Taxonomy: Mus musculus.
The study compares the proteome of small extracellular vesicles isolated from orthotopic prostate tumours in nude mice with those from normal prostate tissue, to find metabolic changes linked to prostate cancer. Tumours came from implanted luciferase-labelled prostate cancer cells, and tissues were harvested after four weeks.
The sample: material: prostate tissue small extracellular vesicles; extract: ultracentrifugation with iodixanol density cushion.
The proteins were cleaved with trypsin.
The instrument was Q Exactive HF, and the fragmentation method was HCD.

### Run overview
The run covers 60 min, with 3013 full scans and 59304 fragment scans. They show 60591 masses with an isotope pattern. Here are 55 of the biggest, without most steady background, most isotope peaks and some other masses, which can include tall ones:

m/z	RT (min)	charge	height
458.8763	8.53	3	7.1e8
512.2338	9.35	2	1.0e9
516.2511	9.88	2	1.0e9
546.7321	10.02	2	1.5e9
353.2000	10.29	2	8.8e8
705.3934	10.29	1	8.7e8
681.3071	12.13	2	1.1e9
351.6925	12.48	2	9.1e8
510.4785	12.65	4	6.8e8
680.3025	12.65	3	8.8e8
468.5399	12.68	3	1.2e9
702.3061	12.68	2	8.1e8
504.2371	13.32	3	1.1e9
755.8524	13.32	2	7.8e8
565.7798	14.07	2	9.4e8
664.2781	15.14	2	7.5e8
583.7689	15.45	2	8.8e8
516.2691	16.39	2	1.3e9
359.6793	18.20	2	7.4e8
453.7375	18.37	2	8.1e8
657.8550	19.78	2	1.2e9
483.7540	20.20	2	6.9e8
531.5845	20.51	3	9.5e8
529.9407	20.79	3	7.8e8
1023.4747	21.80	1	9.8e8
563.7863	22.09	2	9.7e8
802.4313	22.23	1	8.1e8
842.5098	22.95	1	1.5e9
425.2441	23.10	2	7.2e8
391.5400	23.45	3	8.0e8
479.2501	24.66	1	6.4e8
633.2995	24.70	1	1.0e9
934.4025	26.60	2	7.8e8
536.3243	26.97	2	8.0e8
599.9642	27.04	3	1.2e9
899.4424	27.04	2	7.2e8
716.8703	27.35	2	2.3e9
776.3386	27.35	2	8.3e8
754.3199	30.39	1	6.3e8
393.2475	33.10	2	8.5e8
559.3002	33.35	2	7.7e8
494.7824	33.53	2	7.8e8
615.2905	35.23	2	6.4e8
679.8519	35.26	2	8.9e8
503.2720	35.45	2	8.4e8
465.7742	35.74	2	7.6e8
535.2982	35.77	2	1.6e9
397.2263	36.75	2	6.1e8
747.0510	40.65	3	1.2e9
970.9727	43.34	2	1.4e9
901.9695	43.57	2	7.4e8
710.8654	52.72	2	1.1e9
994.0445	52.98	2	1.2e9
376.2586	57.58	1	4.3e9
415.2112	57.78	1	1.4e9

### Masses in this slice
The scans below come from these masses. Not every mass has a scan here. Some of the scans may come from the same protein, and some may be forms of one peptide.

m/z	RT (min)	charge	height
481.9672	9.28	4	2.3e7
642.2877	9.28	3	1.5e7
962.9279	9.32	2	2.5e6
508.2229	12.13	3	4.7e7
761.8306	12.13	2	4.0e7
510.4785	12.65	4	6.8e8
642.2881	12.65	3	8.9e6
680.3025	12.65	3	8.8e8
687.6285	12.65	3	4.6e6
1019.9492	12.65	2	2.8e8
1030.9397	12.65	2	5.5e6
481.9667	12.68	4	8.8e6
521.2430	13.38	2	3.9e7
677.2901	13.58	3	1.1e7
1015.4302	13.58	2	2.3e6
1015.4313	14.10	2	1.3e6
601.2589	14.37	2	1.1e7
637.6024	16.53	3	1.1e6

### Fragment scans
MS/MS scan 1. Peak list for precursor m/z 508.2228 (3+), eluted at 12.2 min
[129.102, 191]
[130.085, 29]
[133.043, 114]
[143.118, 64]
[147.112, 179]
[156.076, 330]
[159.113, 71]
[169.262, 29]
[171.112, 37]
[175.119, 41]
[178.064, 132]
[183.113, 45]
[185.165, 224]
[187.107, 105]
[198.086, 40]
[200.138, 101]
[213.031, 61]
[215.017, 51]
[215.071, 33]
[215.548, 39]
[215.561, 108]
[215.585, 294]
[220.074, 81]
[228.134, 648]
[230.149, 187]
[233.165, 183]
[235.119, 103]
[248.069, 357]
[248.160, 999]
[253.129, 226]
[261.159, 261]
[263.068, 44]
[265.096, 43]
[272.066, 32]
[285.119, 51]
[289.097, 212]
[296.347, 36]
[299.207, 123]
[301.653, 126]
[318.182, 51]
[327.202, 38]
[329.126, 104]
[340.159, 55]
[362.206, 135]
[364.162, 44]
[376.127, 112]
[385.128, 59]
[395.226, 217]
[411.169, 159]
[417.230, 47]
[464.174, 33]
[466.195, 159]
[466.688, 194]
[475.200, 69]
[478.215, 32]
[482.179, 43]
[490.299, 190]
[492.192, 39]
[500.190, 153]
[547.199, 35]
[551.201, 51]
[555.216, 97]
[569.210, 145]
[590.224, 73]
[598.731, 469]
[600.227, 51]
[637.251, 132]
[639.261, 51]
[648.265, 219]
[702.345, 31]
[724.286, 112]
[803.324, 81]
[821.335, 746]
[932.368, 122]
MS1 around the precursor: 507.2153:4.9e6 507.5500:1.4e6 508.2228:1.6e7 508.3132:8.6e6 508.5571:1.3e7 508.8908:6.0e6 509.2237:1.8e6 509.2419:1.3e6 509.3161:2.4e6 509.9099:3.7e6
Leading candidate: GGLVSC(+57.02)QPSHC(+57.02)SPH
Reliability: 99%
Could also be: n/a
Fragment assignments: 156.076 y1+, 253.129 y2+, 340.159 y3+, 500.190 y4+, 637.251 y5+, 724.286 y6+, 821.335 y7+, 411.169 y7++, 475.200 y8++, 555.216 y9++, 598.731 y10++, 648.265 y11++, 228.134 b3+, 327.202 b4+, 235.119 y2-H2O+, 482.179 y4-H2O+, 803.324 y7-H2O+, 932.368 y8-NH3+, 466.195 y8-H2O++, 466.688 y8-NH3++, 590.224 y10-NH3++, 639.261 y11-H2O++, 200.138 a3+, 299.207 a4+, 143.118 internal GL-CO, 159.113 internal VS-CO, 171.112 internal GL, 187.107 internal VS, 220.074 internal SC(+57.02)-CO, 248.069 internal SC(+57.02), 289.097 internal C(+57.02)Q, 376.127 internal SC(+57.02)Q, 385.128 internal SHC(+57.02), 569.210 internal PSHC(+57.02)S, 133.043 imm C(cam)

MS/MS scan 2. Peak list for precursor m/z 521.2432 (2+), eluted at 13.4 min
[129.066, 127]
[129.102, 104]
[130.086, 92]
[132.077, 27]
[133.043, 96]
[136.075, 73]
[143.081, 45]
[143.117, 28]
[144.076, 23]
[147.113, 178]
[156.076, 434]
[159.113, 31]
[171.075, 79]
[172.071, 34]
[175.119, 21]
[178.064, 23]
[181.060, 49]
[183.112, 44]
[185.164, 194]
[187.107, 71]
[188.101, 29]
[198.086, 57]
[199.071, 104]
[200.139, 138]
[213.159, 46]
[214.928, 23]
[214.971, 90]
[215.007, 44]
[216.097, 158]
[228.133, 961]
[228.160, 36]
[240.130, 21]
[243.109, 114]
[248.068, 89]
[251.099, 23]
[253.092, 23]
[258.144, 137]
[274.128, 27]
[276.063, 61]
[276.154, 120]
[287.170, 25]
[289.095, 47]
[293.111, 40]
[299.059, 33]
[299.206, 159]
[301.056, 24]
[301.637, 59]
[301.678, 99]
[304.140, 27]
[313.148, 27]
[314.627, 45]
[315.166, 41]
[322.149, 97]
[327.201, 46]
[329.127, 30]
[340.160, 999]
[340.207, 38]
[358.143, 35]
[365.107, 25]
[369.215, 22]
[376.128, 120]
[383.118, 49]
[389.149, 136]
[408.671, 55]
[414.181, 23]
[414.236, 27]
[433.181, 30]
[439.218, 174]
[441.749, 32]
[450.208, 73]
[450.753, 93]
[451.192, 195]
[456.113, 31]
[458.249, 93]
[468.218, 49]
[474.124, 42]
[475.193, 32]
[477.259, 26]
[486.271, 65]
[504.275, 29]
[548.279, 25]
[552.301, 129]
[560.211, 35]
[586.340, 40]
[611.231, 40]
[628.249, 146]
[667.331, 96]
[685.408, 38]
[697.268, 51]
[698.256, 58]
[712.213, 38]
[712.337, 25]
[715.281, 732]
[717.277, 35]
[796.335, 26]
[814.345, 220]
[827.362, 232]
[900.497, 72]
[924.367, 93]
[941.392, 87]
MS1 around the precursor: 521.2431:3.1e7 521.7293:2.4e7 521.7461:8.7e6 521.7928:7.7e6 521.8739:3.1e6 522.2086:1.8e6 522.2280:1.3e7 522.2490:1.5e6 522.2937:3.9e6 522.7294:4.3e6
Against scan 1, this peptide measures about 481.17 Da lighter. The peaks in common include scan 1's b3+, b4+ and y1+. Moved by the same mass, divided by the ion's charge: scan 1's y6+ to 243.109 (y2+ here), y7+ to 340.160 (y3+ here), y9++ to 314.627 (y5++ here), y10++ to 358.143 (y6++ here).
Leading candidate: GGLVSC(+57.02)QPSH
Reliability: 99%
Could also be: n/a
Fragment assignments: 156.076 y1+, 243.109 y2+, 340.160 y3+, 468.218 y4+, 628.249 y5+, 314.627 y5++, 715.281 y6+, 358.143 y6++, 814.345 y7+, 228.133 b3+, 327.201 b4+, 414.236 b5+, 322.149 y3-H2O+, 450.208 y4-H2O+, 451.192 y4-NH3+, 697.268 y6-H2O+, 698.256 y6-NH3+, 796.335 y7-H2O+, 200.139 a3+, 299.206 a4+, 159.113 internal VS-CO, 185.164 internal LV-CO, 187.107 internal VS, 213.159 internal LV, 248.068 internal SC(+57.02), 289.095 internal C(+57.02)Q, 313.148 internal QPS, 376.128 internal SC(+57.02)Q, 475.193 internal VSC(+57.02)Q, 133.043 imm C(cam)

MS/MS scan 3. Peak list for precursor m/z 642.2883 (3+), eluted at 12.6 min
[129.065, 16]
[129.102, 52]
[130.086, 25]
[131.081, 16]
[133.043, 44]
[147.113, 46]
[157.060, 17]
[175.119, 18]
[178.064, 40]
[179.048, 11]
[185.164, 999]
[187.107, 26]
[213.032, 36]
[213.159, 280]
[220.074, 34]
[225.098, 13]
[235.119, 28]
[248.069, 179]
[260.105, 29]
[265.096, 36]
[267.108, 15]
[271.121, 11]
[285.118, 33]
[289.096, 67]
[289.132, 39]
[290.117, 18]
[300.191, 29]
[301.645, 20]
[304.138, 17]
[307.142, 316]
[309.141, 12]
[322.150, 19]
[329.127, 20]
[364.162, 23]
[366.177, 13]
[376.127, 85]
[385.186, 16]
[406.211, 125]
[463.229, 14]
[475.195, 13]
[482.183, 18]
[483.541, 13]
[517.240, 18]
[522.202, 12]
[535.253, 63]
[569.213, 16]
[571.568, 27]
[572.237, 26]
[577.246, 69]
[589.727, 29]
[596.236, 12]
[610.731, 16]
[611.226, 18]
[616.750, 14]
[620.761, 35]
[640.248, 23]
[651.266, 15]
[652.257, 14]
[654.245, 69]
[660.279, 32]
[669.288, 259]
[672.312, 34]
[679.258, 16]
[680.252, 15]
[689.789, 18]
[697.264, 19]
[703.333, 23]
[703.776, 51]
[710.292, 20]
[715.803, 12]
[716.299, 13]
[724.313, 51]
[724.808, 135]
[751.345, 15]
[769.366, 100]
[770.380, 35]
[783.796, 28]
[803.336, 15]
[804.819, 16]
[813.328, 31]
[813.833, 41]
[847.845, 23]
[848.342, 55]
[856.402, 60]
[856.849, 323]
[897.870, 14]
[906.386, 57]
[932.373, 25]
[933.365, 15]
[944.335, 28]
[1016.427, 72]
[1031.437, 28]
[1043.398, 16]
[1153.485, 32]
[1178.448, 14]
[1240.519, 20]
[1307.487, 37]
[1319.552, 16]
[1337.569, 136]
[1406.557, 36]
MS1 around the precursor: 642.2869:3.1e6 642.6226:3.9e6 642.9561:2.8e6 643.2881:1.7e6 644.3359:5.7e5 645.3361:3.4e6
Leading candidate: LVSC(+57.02)QPSHC(+57.02)SPHEVC(+57.02)K
Reliability: 99%
Could also be: n/a
Fragment assignments: 147.113 y1+, 307.142 y2+, 406.211 y3+, 535.253 y4+, 672.312 y5+, 769.366 y6+, 385.186 y6++, 856.402 y7+, 1016.427 y8+, 1153.485 y9+, 577.246 y9++, 1240.519 y10+, 620.761 y10++, 1337.569 y11+, 669.288 y11++, 813.328 y13++, 856.849 y14++, 571.568 y14+++, 906.386 y15++, 213.159 b2+, 300.191 b3+, 129.102 y1-H2O+, 130.086 y1-NH3+, 289.132 y2-H2O+, 290.117 y2-NH3+, 517.240 y4-H2O+, 1319.552 y11-H2O+, 660.279 y11-H2O++, 724.313 y12-H2O++, 724.808 y12-NH3++, 804.819 y13-NH3++, 847.845 y14-H2O++, 848.342 y14-NH3++, 897.870 y15-NH3++, 185.164 a2+, 187.107 internal VS, 220.074 internal SC(+57.02)-CO, 225.098 internal SH, 235.119 internal PH, 248.069 internal SC(+57.02), 260.105 internal VC(+57.02), 267.108 internal HE, 289.096 internal C(+57.02)Q, 304.138 internal PSH-H2O, 322.150 internal PSH, 364.162 internal PHE, 366.177 internal HEV, 376.127 internal SC(+57.02)Q, 463.229 internal PHEV, 475.195 internal VSC(+57.02)Q, 482.183 internal PSHC(+57.02), 569.213 internal PSHC(+57.02)S, 133.043 imm C(cam), 813.833 y13++ iso1

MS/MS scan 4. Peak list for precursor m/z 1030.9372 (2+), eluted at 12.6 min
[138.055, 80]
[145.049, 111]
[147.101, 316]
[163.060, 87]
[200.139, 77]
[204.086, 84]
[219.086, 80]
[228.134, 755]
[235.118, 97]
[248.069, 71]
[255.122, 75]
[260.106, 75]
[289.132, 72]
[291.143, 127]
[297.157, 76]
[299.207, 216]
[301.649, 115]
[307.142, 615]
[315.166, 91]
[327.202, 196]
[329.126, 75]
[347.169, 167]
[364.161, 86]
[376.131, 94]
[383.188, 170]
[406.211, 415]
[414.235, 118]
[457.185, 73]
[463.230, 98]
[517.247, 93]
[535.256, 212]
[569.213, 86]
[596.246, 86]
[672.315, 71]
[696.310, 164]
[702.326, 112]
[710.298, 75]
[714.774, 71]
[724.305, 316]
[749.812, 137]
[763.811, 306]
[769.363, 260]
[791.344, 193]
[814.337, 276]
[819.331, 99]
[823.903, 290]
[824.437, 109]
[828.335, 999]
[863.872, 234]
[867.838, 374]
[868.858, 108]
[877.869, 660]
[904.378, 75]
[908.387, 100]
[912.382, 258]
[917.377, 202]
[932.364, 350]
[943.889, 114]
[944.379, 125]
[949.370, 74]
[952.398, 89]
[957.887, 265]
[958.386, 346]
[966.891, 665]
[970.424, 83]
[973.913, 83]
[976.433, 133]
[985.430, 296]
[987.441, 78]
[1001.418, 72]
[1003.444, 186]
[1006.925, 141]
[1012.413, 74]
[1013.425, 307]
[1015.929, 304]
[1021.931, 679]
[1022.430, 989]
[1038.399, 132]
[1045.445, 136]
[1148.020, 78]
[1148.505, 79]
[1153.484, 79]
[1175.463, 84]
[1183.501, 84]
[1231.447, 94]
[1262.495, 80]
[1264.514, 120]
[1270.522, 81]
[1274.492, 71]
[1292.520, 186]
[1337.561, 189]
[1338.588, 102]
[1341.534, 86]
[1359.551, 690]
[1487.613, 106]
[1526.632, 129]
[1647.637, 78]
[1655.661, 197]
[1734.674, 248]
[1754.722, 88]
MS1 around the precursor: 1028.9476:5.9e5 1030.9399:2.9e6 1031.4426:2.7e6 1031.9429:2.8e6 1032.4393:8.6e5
Leading candidate: unassigned

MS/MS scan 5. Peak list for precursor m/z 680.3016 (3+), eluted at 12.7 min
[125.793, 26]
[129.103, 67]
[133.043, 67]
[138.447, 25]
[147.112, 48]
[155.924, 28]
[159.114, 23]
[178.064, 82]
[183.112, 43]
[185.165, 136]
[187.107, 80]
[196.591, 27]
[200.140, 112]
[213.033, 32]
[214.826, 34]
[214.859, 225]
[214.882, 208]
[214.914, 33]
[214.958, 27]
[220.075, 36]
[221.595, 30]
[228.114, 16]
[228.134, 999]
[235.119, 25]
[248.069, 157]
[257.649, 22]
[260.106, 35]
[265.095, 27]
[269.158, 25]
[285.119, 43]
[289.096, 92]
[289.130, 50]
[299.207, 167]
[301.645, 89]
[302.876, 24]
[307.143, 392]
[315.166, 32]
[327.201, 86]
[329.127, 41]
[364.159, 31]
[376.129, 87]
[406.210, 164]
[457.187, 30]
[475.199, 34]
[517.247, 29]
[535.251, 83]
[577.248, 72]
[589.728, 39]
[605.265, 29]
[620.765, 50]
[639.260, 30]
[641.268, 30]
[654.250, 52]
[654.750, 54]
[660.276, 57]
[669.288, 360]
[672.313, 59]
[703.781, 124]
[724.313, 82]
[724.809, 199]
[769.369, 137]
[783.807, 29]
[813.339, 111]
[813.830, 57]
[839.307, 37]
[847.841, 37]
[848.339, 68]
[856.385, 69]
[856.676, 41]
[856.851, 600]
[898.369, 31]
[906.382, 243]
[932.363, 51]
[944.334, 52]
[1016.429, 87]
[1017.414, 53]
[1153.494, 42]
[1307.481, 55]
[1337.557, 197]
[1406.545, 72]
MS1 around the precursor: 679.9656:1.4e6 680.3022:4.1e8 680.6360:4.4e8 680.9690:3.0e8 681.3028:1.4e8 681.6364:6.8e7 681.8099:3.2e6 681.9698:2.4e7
Relative to scan 3, this peptide measures about 114.04 Da heavier. The two peak together, so the shorter may have broken off the longer in the ion source. Shared peaks include that scan's y9+, y9++, y10++, y11+, y11++, y13++, y14++ and y15++. Moved by the same mass: that scan's b2+ to 327.201 (b4+ here).
Leading candidate: GGLVSC(+57.02)QPSHC(+57.02)SPHEVC(+57.02)K
Reliability: 99%
Could also be: n/a
Fragment assignments: 147.112 y1+, 307.143 y2+, 406.210 y3+, 535.251 y4+, 672.313 y5+, 769.369 y6+, 856.385 y7+, 1016.429 y8+, 1153.494 y9+, 577.248 y9++, 620.765 y10++, 1337.557 y11+, 669.288 y11++, 813.339 y13++, 856.851 y14++, 906.382 y15++, 228.134 b3+, 327.201 b4+, 129.103 y1-H2O+, 289.130 y2-H2O+, 517.247 y4-H2O+, 660.276 y11-H2O++, 724.313 y12-H2O++, 724.809 y12-NH3++, 847.841 y14-H2O++, 848.339 y14-NH3++, 200.140 a3+, 299.207 a4+, 159.114 internal VS-CO, 187.107 internal VS, 220.075 internal SC(+57.02)-CO, 235.119 internal PH, 248.069 internal SC(+57.02), 260.106 internal VC(+57.02), 289.096 internal C(+57.02)Q, 364.159 internal PHE, 376.129 internal SC(+57.02)Q, 475.199 internal VSC(+57.02)Q, 133.043 imm C(cam)

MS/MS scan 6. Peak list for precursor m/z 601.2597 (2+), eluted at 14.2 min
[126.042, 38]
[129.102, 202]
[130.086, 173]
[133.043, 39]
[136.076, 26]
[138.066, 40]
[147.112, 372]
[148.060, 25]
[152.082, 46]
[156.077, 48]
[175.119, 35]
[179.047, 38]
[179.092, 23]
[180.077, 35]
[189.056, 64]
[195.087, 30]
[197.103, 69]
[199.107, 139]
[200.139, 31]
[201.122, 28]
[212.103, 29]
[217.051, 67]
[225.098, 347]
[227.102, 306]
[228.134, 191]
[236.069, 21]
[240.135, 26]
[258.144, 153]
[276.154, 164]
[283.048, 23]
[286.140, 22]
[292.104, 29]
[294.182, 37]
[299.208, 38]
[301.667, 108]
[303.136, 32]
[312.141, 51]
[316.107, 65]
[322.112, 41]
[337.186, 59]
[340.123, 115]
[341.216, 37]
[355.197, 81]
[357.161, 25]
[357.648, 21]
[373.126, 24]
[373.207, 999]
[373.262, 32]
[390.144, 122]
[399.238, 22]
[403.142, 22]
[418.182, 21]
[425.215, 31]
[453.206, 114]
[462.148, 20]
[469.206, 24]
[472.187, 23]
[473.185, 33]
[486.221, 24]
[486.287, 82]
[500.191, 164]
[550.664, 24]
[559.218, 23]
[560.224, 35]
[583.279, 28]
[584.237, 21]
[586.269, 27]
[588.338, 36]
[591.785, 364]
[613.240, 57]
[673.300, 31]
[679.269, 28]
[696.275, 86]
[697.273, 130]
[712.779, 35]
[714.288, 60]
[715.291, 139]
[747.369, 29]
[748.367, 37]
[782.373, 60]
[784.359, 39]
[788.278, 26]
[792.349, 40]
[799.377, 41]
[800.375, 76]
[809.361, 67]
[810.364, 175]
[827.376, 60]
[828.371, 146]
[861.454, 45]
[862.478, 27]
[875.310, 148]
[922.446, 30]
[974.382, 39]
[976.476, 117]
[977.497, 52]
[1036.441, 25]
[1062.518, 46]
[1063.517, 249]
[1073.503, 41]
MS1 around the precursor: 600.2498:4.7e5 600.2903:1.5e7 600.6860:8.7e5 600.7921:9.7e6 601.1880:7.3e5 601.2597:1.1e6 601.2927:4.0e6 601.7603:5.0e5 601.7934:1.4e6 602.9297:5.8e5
Compared with scan 2, the neutral mass is about 160.03 Da heavier. The peaks in common include that scan's b3+. Shifted by that mass: that scan's y1+ to 316.107 (y2+ here), y2+ to 403.142 (y3+ here), y3+ to 500.191 (y4+ here), y5+ to 788.278 (y6+ here), y6+ to 875.310 (y7+ here).
Leading candidate: GGLVSC(+57.02)QPSHC(+57.02)
Reliability: 80%
Could also be: n/a
Fragment assignments: 179.047 y1+, 316.107 y2+, 403.142 y3+, 500.191 y4+, 788.278 y6+, 875.310 y7+, 974.382 y8+, 228.134 b3+, 799.377 b8+, 200.139 a3+, 133.043 imm C(cam)

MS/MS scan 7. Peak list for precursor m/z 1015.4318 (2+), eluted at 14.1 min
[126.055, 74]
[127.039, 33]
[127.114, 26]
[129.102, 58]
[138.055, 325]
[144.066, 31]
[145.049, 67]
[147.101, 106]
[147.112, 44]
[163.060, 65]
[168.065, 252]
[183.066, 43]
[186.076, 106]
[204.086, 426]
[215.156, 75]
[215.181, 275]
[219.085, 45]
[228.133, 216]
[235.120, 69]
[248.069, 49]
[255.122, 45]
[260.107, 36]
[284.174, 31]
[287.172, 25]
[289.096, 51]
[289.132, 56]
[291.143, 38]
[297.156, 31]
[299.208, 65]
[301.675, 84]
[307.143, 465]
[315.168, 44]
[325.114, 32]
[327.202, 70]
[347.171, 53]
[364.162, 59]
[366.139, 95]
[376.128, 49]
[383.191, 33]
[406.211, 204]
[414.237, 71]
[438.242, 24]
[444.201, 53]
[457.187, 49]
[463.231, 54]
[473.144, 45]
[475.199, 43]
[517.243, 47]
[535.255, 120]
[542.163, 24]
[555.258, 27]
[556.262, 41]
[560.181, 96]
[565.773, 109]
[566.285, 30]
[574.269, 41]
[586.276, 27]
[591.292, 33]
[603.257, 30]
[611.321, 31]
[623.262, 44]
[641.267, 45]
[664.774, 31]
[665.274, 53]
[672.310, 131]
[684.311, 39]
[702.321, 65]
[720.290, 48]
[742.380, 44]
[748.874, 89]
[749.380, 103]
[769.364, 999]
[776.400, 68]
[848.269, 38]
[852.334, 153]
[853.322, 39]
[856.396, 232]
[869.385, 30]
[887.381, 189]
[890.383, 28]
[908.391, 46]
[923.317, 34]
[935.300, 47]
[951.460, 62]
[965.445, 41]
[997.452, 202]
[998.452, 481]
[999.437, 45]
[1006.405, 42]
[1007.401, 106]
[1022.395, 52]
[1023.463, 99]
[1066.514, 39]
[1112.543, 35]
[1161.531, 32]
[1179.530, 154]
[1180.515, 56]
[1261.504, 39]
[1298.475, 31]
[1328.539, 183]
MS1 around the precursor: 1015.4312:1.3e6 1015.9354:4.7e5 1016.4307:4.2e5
Against scan 5, this peptide measures about 9.03 Da lighter. Recurring here: scan 5's b4+, y1+, y2+, y3+, y4+, y5+, y6+ and y7+. Moved by the same mass, divided by the ion's charge: scan 5's y8+ to 1007.401, y11+ to 1328.539, y11++ to 664.774, y14++ to 852.334.
Leading candidate: GGLVSC(+57.02)QPSHC(+47.98)SPHEVC(+57.02)K
Reliability: 90%
Could also be: n/a
Fragment assignments: 147.112 y1+, 307.143 y2+, 406.211 y3+, 535.255 y4+, 672.310 y5+, 769.364 y6+, 856.396 y7+, 1007.401 y8+, 1328.539 y11+, 664.774 y11++, 852.334 y14++, 228.133 b3+, 327.202 b4+, 414.237 b5+, 574.269 b6+, 702.321 b7+, 1023.463 b10+, 1261.504 b12+, 129.102 y1-H2O+, 289.132 y2-H2O+, 517.243 y4-H2O+, 720.290 y12-NH3++, 556.262 b6-H2O+, 684.311 b7-H2O+, 869.385 b9-NH3+, 299.208 a4+, 364.162 internal PHE, 376.128 internal SC(+57.02)Q, 463.231 internal PHEV, 473.144 internal PSHC(+47.98), 475.199 internal VSC(+57.02)Q, 623.262 internal PHEVC(+57.02)

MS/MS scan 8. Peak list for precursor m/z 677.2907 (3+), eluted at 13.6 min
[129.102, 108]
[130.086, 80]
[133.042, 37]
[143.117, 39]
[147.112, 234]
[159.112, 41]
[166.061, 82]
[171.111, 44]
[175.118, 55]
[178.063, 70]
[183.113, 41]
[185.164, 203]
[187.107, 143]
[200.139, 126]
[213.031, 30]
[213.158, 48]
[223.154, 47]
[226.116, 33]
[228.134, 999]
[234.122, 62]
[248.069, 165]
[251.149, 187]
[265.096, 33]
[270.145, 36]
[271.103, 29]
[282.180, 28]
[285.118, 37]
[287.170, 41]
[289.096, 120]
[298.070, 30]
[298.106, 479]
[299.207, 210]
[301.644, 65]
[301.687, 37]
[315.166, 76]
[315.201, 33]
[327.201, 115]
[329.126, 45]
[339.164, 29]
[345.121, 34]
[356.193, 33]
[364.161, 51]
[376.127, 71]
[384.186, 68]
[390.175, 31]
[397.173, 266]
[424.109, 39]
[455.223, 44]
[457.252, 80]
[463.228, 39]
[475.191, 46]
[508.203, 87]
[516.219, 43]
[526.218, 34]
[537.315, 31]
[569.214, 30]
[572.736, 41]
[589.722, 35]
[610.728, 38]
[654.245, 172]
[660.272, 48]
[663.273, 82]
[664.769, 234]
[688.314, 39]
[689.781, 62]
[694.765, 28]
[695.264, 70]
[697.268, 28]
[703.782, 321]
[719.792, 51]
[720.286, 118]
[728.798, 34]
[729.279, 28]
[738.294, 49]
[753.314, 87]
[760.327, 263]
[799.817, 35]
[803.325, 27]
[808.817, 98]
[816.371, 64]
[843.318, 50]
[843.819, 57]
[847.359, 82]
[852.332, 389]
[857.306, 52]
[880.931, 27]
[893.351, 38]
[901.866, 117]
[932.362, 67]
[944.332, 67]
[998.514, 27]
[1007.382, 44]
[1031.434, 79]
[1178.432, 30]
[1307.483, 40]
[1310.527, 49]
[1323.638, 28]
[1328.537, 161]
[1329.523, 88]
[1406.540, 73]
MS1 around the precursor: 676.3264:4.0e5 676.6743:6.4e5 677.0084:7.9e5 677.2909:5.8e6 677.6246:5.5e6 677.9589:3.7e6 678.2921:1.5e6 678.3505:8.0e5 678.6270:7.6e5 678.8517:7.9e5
Same neutral mass as scan 7, in a different charge state. A modification may sit on another residue here, which would move the fragments between the two sites. Recurring here: scan 7's b3+, b4+, y1+, y8+, y11+, y11++ and y14++.
Leading candidate: GGLVSC(+57.02)QPSHC(+57.02)SPHEVC(+47.98)K
Reliability: 90%
Could also be: n/a
Fragment assignments: 147.112 y1+, 298.106 y2+, 397.173 y3+, 526.218 y4+, 663.273 y5+, 760.327 y6+, 847.359 y7+, 1007.382 y8+, 1328.537 y11+, 664.769 y11++, 728.798 y12++, 808.817 y13++, 852.332 y14++, 901.866 y15++, 228.134 b3+, 327.201 b4+, 129.102 y1-H2O+, 130.086 y1-NH3+, 508.203 y4-H2O+, 1310.527 y11-H2O+, 719.792 y12-H2O++, 720.286 y12-NH3++, 799.817 y13-H2O++, 843.318 y14-H2O++, 843.819 y14-NH3++, 893.351 y15-NH3++, 200.139 a3+, 299.207 a4+, 143.117 internal GL-CO, 159.112 internal VS-CO, 171.111 internal GL, 185.164 internal LV-CO, 187.107 internal VS, 213.158 internal LV, 226.116 internal QP, 248.069 internal SC(+57.02), 289.096 internal C(+57.02)Q, 345.121 internal C(+57.02)SP, 364.161 internal PHE, 376.127 internal SC(+57.02)Q, 463.228 internal PHEV, 569.214 internal PSHC(+57.02)S, 133.042 imm C(cam)

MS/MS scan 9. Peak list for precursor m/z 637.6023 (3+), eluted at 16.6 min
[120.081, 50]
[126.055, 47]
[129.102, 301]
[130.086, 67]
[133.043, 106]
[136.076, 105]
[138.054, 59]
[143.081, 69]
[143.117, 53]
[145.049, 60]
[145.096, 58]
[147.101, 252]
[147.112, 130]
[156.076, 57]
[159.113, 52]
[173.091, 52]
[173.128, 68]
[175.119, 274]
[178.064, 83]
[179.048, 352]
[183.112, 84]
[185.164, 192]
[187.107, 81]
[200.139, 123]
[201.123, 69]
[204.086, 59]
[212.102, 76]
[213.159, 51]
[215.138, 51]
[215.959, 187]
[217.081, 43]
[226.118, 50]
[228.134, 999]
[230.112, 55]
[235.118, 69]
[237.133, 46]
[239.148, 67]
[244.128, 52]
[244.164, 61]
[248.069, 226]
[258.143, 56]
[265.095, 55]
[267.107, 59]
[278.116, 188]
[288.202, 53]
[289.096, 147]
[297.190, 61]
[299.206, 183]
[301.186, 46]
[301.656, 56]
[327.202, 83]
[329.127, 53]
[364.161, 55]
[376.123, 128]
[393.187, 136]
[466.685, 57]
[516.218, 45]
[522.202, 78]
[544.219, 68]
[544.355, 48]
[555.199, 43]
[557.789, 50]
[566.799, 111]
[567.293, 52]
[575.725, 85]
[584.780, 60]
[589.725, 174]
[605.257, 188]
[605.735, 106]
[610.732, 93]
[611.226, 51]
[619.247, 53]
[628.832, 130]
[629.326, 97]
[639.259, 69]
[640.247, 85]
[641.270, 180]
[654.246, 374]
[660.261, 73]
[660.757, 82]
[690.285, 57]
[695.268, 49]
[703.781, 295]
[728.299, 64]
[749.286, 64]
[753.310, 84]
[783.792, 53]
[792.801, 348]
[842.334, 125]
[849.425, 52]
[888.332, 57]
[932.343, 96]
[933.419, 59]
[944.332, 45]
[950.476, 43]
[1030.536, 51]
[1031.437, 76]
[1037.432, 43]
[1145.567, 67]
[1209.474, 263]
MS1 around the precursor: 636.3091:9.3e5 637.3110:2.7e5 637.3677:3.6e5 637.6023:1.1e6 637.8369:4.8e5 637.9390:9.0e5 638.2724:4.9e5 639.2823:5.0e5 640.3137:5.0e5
Against scan 5, the neutral mass is about 128.10 Da lighter. The peaks in common include scan 5's b3+ and b4+. Shifted by that mass: that scan's y2+ to 179.048 (y1+ here), y3+ to 278.116 (y2+ here), y5+ to 544.219 (y4+ here), y6+ to 641.270 (y5+ here), y7+ to 728.299 (y6+ here).
Leading candidate: GGLVSC(+57.02)QPSHC(+57.02)SPHEVC(+57.02)
Reliability: 99%
Could also be: n/a
Fragment assignments: 179.048 y1+, 278.116 y2+, 544.219 y4+, 641.270 y5+, 728.299 y6+, 888.332 y7+, 1209.474 y10+, 749.286 y12++, 792.801 y13++, 842.334 y14++, 228.134 b3+, 327.202 b4+, 660.261 y11-H2O++, 660.757 y11-NH3++, 783.792 y13-H2O++, 200.139 a3+, 299.206 a4+, 364.161 internal PHE, 133.043 imm C(cam)

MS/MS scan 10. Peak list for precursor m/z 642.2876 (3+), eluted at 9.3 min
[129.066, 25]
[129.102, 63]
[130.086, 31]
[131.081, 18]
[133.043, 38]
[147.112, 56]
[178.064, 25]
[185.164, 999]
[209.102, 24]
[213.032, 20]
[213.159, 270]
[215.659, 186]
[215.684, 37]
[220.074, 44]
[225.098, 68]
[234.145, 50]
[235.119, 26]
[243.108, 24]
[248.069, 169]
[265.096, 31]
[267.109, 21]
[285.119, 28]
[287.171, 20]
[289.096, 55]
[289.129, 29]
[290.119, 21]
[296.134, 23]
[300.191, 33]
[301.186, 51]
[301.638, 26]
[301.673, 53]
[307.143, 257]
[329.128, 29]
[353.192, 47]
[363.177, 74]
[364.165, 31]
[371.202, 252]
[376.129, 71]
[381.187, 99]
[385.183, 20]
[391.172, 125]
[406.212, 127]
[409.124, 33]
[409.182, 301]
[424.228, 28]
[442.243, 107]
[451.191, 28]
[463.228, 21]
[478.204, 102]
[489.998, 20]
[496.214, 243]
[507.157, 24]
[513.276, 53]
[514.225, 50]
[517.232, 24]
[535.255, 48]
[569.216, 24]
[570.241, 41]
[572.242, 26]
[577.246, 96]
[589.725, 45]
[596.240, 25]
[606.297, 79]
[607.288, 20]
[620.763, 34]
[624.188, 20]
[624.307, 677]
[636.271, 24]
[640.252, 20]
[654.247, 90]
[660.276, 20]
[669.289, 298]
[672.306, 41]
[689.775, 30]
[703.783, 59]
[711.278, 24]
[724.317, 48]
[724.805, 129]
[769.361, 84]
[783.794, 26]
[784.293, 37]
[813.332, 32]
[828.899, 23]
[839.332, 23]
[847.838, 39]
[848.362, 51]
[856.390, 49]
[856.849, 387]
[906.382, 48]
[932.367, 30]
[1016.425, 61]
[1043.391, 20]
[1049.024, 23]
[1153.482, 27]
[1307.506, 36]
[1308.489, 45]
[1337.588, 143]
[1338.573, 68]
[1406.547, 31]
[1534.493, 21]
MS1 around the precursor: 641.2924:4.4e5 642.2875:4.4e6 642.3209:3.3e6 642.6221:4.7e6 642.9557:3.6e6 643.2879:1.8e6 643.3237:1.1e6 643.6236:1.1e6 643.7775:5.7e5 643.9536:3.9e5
The same precursor as scan 3, but 3 min earlier. The peaks in common include that scan's y8+, y9+, y9++, y10++, y11++, y13++, y14++ and y15++.
Leading candidate: LVSC(+57.02)QPSHC(+57.02)SPHEVC(+57.02)K
Reliability: 99%
Could also be: n/a
Fragment assignments: 147.112 y1+, 307.143 y2+, 406.212 y3+, 535.255 y4+, 672.306 y5+, 769.361 y6+, 385.183 y6++, 856.390 y7+, 1016.425 y8+, 1153.482 y9+, 577.246 y9++, 620.763 y10++, 669.289 y11++, 813.332 y13++, 856.849 y14++, 906.382 y15++, 213.159 b2+, 300.191 b3+, 129.102 y1-H2O+, 130.086 y1-NH3+, 289.129 y2-H2O+, 290.119 y2-NH3+, 660.276 y11-H2O++, 724.317 y12-H2O++, 724.805 y12-NH3++, 847.838 y14-H2O++, 570.241 b10-NH3++, 185.164 a2+, 220.074 internal SC(+57.02)-CO, 225.098 internal SH, 235.119 internal PH, 248.069 internal SC(+57.02), 267.109 internal HE, 289.096 internal C(+57.02)Q, 376.129 internal SC(+57.02)Q, 451.191 internal SPHE, 463.228 internal PHEV, 569.216 internal PSHC(+57.02)S, 133.043 imm C(cam)

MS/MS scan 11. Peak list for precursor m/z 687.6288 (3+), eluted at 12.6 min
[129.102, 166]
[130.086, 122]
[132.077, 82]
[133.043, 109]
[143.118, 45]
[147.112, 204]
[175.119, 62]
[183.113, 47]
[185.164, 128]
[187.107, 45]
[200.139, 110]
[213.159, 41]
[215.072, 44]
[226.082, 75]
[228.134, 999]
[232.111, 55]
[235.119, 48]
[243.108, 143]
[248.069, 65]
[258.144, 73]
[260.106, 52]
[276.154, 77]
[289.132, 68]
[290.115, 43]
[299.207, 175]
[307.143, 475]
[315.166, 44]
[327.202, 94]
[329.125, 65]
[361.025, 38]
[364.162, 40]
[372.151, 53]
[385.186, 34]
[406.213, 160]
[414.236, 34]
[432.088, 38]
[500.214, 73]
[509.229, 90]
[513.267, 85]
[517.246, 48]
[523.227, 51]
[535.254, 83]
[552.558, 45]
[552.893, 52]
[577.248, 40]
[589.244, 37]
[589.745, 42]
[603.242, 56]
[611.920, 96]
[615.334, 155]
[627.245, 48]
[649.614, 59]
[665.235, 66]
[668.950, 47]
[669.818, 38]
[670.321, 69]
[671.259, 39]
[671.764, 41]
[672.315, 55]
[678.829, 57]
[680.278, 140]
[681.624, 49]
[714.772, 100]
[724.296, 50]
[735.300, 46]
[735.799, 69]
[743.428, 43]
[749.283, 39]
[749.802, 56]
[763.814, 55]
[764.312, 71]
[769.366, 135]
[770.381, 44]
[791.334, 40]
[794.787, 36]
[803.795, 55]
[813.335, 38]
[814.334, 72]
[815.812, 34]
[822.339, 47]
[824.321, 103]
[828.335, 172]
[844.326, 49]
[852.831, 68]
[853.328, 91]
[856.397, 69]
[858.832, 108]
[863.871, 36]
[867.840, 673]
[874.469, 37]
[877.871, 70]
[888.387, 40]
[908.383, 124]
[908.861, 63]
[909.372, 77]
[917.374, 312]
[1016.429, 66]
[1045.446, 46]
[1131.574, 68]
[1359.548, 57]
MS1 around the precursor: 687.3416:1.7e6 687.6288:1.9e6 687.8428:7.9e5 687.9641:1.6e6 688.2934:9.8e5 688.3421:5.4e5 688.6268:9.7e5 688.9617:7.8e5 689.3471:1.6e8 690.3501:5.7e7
Leading candidate: no confident match

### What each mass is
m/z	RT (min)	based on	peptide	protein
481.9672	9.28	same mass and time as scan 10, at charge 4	LVSC(+57.02)QPSHC(+57.02)SPHEVC(+57.02)K	Fcgbpl1
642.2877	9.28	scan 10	LVSC(+57.02)QPSHC(+57.02)SPHEVC(+57.02)K	Fcgbpl1
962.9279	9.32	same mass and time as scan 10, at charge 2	LVSC(+57.02)QPSHC(+57.02)SPHEVC(+57.02)K	Fcgbpl1
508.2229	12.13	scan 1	GGLVSC(+57.02)QPSHC(+57.02)SPH	Fcgbpl1
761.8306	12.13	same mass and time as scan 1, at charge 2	GGLVSC(+57.02)QPSHC(+57.02)SPH	Fcgbpl1
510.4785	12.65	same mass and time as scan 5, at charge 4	GGLVSC(+57.02)QPSHC(+57.02)SPHEVC(+57.02)K	Fcgbpl1
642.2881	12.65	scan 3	LVSC(+57.02)QPSHC(+57.02)SPHEVC(+57.02)K	Fcgbpl1
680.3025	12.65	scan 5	GGLVSC(+57.02)QPSHC(+57.02)SPHEVC(+57.02)K	Fcgbpl1
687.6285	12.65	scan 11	unknown	-
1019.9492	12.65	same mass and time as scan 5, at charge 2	GGLVSC(+57.02)QPSHC(+57.02)SPHEVC(+57.02)K	Fcgbpl1
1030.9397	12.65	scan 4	unknown	-
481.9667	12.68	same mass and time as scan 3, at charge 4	LVSC(+57.02)QPSHC(+57.02)SPHEVC(+57.02)K	Fcgbpl1
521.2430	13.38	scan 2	GGLVSC(+57.02)QPSH	Fcgbpl1
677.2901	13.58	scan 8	GGLVSC(+57.02)QPSHC(+57.02)SPHEVC(+47.98)K	Fcgbpl1
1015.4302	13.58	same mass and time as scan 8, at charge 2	GGLVSC(+57.02)QPSHC(+57.02)SPHEVC(+47.98)K	Fcgbpl1
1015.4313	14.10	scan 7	GGLVSC(+57.02)QPSHC(+47.98)SPHEVC(+57.02)K	Fcgbpl1
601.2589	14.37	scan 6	GGLVSC(+57.02)QPSHC(+57.02) (uncertain)	Fcgbpl1, if the peptide is right
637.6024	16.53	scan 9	GGLVSC(+57.02)QPSHC(+57.02)SPHEVC(+57.02)	Fcgbpl1

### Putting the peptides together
- Scans 1, 2, 3, 5, 7, 8, 9 and 10: 5 peptides of Mucin-2 (Fcgbpl1, E9PVG8). These scans cover residues 801-818 of its 2581 residues. Scan 6 may belong here too.